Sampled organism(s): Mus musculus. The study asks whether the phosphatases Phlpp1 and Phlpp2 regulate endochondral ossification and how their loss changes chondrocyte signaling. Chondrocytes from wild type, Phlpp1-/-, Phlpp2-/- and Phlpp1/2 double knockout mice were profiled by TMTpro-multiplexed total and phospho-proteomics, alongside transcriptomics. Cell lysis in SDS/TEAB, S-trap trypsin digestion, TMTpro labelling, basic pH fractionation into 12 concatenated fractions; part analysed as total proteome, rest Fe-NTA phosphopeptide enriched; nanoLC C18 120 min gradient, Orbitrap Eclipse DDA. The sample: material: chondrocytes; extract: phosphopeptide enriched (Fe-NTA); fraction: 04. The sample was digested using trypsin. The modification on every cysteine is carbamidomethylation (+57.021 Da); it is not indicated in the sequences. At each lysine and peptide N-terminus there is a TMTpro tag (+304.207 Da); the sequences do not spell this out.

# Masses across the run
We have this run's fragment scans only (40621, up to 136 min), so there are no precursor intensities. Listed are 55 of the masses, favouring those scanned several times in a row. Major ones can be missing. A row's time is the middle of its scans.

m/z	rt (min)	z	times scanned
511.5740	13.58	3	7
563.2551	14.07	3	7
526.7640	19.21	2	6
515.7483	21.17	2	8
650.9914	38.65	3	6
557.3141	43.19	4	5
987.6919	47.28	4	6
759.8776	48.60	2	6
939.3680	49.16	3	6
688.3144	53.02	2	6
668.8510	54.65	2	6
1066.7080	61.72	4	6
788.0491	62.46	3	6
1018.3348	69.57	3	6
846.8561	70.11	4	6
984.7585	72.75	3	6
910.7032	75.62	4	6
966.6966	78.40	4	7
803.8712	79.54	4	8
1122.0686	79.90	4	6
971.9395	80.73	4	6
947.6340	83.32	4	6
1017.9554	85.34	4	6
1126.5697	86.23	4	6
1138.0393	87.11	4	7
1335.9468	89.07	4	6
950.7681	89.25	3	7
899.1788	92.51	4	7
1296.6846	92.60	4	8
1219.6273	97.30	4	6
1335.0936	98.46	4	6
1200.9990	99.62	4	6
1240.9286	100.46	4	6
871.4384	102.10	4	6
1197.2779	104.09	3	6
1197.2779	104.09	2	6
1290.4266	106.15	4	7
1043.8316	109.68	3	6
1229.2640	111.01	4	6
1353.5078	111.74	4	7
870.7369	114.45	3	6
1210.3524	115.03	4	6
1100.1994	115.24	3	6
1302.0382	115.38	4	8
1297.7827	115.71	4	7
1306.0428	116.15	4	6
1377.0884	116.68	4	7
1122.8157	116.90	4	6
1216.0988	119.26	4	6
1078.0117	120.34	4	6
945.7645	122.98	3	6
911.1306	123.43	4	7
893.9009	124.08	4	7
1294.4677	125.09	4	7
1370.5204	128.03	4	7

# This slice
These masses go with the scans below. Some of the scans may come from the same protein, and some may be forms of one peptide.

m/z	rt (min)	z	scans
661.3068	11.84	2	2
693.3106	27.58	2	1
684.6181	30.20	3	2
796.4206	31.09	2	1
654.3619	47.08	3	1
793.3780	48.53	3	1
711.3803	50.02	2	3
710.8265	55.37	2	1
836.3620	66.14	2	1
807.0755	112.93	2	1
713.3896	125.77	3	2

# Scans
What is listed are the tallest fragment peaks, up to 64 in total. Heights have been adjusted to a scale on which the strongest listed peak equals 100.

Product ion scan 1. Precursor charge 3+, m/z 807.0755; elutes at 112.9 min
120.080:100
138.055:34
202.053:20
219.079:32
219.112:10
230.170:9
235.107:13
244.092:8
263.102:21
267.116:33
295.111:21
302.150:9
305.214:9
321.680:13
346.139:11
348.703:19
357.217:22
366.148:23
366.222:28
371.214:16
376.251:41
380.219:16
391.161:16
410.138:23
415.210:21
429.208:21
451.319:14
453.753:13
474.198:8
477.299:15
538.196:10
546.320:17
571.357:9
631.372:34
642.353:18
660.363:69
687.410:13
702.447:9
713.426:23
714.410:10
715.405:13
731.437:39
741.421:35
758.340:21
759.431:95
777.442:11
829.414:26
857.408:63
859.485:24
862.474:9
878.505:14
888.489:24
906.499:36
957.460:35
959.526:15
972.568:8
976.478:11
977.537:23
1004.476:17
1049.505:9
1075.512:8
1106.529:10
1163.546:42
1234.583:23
What each peak is: y5 at 571.357 | y10 at 1049.505 | y11 +G at 1106.529 | y12 +G at 1163.546 | y13 +A at 1234.583 | b6 at 957.460 | y20-18^2 at 1004.476 | b4-98 at 631.372 | b6-98 at 859.485 | b7-98 at 972.568 | tag ion at 305.214
Best candidate: SGS[+79.9663]IVELLAGGGSSCSPVLSR as its M+2 isotope (60%); S[+79.9663]GSIVELLAGGGSSCSPVLSR as its M+2 isotope (30%)
The peaks do not settle the modification site.

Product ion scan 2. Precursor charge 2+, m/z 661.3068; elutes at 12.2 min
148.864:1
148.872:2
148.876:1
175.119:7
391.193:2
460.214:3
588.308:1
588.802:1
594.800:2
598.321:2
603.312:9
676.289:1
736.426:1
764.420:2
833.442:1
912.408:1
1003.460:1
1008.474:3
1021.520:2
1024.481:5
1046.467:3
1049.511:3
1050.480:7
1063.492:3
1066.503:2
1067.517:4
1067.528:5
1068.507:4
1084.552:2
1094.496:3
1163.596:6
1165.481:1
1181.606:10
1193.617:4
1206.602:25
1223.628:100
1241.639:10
What each peak is: y1 +R at 175.119 | y3 +SE at 391.193 | b4 at 764.420 | y4-98 at 460.214 | y6-98 at 676.289 | b5-98 at 833.442 | b7-98 at 1049.511 | a4 at 736.426
Best candidate: SRSES[+79.9663]SER (85%)

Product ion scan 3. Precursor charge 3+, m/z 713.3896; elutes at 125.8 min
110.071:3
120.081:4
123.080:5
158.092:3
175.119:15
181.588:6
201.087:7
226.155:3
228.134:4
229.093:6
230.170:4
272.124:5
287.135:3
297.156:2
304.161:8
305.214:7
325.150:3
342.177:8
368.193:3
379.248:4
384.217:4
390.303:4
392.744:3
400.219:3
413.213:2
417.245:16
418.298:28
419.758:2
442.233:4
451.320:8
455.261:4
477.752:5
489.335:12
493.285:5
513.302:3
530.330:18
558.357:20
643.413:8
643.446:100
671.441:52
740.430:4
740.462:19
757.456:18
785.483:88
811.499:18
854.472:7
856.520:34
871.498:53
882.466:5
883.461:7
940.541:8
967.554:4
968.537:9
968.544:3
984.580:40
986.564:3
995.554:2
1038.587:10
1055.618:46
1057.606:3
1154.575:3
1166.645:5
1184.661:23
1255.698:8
What each peak is: y1 +R at 175.119 | y2 +E at 304.161 | y3 +L at 417.245 | y4 +L at 530.330 | y5 +L at 643.413 | y6 +N at 757.456 | y7 +N at 871.498 | y8 +L at 984.580 | y9 +A at 1055.618 | y10 +E at 1184.661 | y11 +A at 1255.698 | b1 +L at 418.298 | b2 +A at 489.335 | b5 +S[+79.9663]LN at 883.461 | b8 +AEA at 1154.575 | y1-17 at 158.092 | y2-17 at 287.135 | y3-17 at 400.219 | y4-17 at 513.302 | y6-17 at 740.430 | y7-17 at 854.472 | y8-17 at 967.554 | y9-17 at 1038.587 | y10-18 at 1166.645 | b3-98 at 558.357 | b4-98 at 671.441 | b5-98 at 785.483 | b6-98 at 856.520 | a1 at 390.303 | internal-AE at 201.087 | internal-LN at 228.134 | internal-NN at 229.093 | internal-AEA at 272.124 | internal-LNN at 342.177 | internal-ALNN at 413.213 | internal-LNNL at 455.261 | tag ion at 305.214
Best candidate: LAS[+79.9663]LNAEALNNLLLER (99%)

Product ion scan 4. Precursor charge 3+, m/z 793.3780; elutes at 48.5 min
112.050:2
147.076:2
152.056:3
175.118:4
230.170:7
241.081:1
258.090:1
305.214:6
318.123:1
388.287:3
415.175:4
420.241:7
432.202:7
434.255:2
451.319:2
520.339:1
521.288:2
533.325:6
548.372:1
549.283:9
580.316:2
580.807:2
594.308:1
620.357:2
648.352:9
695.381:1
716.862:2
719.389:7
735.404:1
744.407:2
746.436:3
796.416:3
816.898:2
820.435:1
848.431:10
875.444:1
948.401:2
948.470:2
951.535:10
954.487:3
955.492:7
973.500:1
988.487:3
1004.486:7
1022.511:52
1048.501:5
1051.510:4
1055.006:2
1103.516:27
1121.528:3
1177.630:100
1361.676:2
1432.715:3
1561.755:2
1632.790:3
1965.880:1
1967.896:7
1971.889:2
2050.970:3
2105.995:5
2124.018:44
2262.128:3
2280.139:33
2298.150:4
What each peak is: y1 +R at 175.118 | y3 +PC at 432.202 | y5 +SK at 951.535 | y7 +PE at 1177.630 | b1 +D at 420.241 | b2 +E at 549.283 | b3 +V at 648.352 | b4 +A at 719.389 | b5 +E at 848.431 | y2-17 at 318.123 | y3-17 at 415.175 | y7-18^2 at 580.316 | y7-17^2 at 580.807 | y9-98 at 1361.676 | y10-98 at 1432.715 | y10-98^2 at 716.862 | y11-98 at 1561.755 | y12-98 at 1632.790 | y12-98^2 at 816.898 | b7-98 at 988.487 | b8-98 at 1103.516 | b13-98^2 at 973.500 | a2 at 521.288 | a3 at 620.357 | a5 at 820.435 | internal-PC at 258.090 | internal-SK at 520.339 | internal-PESK at 746.436 | tag ion at 305.214
Best candidate: DEVAEAS[+79.9663]DPESKPCR (99%)

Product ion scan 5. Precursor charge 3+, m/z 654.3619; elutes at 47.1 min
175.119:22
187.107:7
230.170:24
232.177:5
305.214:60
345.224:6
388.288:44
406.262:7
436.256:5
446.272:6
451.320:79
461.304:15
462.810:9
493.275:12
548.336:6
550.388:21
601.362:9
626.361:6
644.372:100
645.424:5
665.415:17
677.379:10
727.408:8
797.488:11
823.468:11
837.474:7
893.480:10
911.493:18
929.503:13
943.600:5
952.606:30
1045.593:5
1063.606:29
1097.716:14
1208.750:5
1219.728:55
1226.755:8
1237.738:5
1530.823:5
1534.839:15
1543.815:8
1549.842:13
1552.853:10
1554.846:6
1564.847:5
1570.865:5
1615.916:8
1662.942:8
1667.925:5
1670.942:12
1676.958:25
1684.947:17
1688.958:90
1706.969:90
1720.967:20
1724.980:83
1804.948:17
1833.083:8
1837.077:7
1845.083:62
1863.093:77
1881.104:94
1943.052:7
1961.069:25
What each peak is: y1 +R at 175.119 | y3 +AV at 345.224 | y4 +T at 446.272 | y6 +PT at 644.372 | b1 +T at 406.262 | b3 +NK at 952.606 | y6-18 at 626.361 | y7-98 at 727.408 | y9-98 at 911.493 | b6-98 at 1219.728 | parent at 1961.069 | tag ion at 305.214
Best candidate: TNKPST[+79.9663]PTTAVR (90%); TNKPS[+79.9663]TPTTAVR (10%)
The peaks do not settle the modification site.

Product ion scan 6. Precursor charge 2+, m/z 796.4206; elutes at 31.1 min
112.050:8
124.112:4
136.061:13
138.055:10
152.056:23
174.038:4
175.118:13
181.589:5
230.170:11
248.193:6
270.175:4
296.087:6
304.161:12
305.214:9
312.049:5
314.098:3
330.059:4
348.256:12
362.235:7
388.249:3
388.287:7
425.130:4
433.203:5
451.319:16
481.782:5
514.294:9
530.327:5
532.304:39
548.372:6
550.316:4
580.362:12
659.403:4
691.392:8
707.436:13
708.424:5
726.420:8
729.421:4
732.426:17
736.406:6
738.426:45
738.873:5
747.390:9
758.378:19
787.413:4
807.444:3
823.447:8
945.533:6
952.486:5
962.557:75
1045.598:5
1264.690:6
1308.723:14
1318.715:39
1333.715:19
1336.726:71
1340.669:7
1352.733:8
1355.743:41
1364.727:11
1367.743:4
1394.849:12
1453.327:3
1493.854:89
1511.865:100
What each peak is: y1 +R at 175.118 | y2 +E at 304.161 | y3 +E at 433.203 | y5 +PK at 962.557 | y5^2 at 481.782 | b1 +G at 362.235 | y5-17 at 945.533 | y6-98 at 1045.598 | b3-98 at 532.304 | parent-18^2 at 787.413 | tag ion at 305.214
Best candidate: GST[+79.9663]PKEER (99%)

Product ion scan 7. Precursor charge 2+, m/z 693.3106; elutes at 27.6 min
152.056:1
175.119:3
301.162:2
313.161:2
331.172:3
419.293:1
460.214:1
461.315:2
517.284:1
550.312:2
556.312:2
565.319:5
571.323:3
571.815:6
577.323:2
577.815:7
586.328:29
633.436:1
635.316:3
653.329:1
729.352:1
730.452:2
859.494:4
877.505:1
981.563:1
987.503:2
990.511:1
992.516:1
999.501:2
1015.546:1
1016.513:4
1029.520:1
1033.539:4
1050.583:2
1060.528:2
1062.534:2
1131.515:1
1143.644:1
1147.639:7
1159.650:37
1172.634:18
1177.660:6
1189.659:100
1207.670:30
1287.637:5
What each peak is: y1 +R at 175.119 | b1 +R at 461.315 | y3-98 at 331.172 | y4-98 at 460.214 | b4-98 at 730.452 | b5-98 at 859.494
Best candidate: RS[+79.9663]ISESS[+79.9663]R (25%); RSIS[+79.9663]ESS[+79.9663]R (25%); RS[+79.9663]ISES[+79.9663]SR (20%); RSIS[+79.9663]ES[+79.9663]SR (20%)
The peaks do not settle the modification site.

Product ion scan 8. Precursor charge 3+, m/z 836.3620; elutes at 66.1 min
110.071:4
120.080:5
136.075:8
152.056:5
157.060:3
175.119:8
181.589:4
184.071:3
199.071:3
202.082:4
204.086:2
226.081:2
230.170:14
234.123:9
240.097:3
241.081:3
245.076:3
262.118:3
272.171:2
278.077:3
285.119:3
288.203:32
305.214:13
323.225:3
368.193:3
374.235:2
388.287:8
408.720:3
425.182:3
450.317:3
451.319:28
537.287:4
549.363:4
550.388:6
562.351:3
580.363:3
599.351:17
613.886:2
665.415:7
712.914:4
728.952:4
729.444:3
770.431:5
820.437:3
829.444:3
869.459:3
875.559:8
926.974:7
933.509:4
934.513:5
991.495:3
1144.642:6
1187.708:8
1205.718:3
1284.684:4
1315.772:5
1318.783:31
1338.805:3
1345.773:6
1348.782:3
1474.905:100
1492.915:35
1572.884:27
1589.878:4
What each peak is: no ion series assigned
Best candidate: none found

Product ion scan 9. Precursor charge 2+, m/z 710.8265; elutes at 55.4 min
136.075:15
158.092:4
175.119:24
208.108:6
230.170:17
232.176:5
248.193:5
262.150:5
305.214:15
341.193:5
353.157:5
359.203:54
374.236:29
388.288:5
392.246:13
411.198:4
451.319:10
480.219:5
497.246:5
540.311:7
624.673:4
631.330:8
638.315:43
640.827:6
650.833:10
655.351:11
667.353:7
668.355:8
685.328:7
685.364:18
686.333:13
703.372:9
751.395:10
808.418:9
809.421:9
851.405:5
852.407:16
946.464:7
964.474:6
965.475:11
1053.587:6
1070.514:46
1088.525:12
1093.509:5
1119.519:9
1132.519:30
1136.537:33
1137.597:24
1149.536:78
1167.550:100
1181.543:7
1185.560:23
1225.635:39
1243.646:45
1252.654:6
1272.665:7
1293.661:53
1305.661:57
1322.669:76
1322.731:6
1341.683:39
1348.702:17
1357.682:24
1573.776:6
What each peak is: y1 +R at 175.119 | y2 +S at 262.150 | y3 +P at 359.203 | b1 +S at 392.246 | b3 +MD at 638.315 | b4 +L at 751.395 | b5 +G at 808.418 | y1-17 at 158.092 | y3-18 at 341.193 | y7-98 at 685.364 | b7-98 at 964.474 | tag ion at 305.214 | b5 13C at 809.421
Best candidate: SMDLGSS[+79.9663]PSR (85%); SMDLGS[+79.9663]SPSR (10%)
The peaks do not settle the modification site.

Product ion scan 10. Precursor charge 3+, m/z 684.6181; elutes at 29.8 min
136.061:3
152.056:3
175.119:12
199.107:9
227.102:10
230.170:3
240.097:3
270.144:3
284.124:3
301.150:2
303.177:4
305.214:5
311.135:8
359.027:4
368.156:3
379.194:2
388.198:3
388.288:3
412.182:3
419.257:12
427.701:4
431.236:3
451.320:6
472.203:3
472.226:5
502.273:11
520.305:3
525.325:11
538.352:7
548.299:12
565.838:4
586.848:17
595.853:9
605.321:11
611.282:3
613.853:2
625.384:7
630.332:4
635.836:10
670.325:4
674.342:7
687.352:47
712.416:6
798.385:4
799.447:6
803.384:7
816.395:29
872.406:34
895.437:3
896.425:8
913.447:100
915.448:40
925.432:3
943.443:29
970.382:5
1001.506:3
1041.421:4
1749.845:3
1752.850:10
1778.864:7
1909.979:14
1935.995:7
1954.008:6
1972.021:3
What each peak is: y1 +R at 175.119 | y2 +Q at 303.177 | y3 +Q at 431.236 | y4 +A at 502.273 | y5 +Q at 630.332 | y6 +G at 687.352 | y7 +E at 816.395 | y8 +P at 913.447 | b1 +N at 419.257 | b2 +E at 548.299 | b3 +G at 605.321 | y6-17 at 670.325 | y7-18 at 798.385 | y8-18 at 895.437 | y8-17 at 896.425 | b4-98 at 674.342 | b5-98 at 803.384 | b6-98 at 970.382 | b7-98 at 1041.421 | a2 at 520.305 | internal-PE-28 at 199.107 | internal-PE at 227.102 | internal-PEG at 284.124 | internal-PEGQ at 412.182 | internal-PEGQAQ at 611.282 | tag ion at 305.214
Best candidate: NEGS[+79.9663]ES[+79.9663]APEGQAQQR (99%)

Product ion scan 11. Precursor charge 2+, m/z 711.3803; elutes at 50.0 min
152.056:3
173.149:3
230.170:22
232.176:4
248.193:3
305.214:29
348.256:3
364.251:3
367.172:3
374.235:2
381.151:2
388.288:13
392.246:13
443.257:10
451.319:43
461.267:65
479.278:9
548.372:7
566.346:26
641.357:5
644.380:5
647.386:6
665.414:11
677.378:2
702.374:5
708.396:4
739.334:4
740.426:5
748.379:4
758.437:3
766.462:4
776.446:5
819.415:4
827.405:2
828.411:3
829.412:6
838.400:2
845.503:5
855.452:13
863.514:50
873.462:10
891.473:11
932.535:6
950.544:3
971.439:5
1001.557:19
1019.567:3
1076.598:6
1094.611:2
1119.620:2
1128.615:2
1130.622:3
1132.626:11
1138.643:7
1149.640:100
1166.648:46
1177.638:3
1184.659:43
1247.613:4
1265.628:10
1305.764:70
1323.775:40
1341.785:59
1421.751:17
What each peak is: y1 +K at 451.319 | y2 +D at 566.346 | y3 +V at 665.414 | y4 +T at 766.462 | y5 +P at 863.514 | b1 +S at 392.246 | b6 at 971.439 | y5-18 at 845.503 | y6-98 at 932.535 | b2-98 at 461.267 | b4-18 at 739.334 | b5-98 at 758.437 | b5-18 at 838.400 | b6-98 at 873.462 | a1 at 364.251 | parent-18^2 at 702.374 | parent at 1421.751 | tag ion at 305.214
Best candidate: SS[+79.9663]PTVDK (99%)

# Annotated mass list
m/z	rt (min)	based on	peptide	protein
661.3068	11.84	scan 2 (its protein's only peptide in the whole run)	SRSES[+79.9663]SER	Rbm27 (rests on one peptide)
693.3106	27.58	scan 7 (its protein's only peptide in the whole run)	RS[+79.9663]ISESS[+79.9663]R (site uncertain)	Pnn (rests on one peptide)
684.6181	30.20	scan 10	NEGS[+79.9663]ES[+79.9663]APEGQAQQR	Ybx1
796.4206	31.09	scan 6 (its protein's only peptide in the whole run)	GST[+79.9663]PKEER	Ctdspl2 (rests on one peptide)
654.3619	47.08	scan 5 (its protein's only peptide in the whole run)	TNKPST[+79.9663]PTTAVR (site uncertain)	Spast (rests on one peptide)
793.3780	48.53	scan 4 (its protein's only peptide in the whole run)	DEVAEAS[+79.9663]DPESKPCR	Htt (rests on one peptide)
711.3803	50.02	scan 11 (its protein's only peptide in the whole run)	SS[+79.9663]PTVDK	Clcc1 (rests on one peptide)
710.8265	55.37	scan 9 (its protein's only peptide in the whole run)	SMDLGSS[+79.9663]PSR (site uncertain)	Pard3 (rests on one peptide)
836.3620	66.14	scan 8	not assigned	-
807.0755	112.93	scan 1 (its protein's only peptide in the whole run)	SGS[+79.9663]IVELLAGGGSSCSPVLSR as its M+2 isotope (site uncertain)	Htt (rests on one peptide)
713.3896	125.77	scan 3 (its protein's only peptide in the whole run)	LAS[+79.9663]LNAEALNNLLLER	Bahd1 (rests on one peptide)

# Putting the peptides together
- Scans 1 and 4: 2 peptides of Huntingtin (Htt, P42859). These scans cover residues 396-416 and 631-645 of its 3119 residues.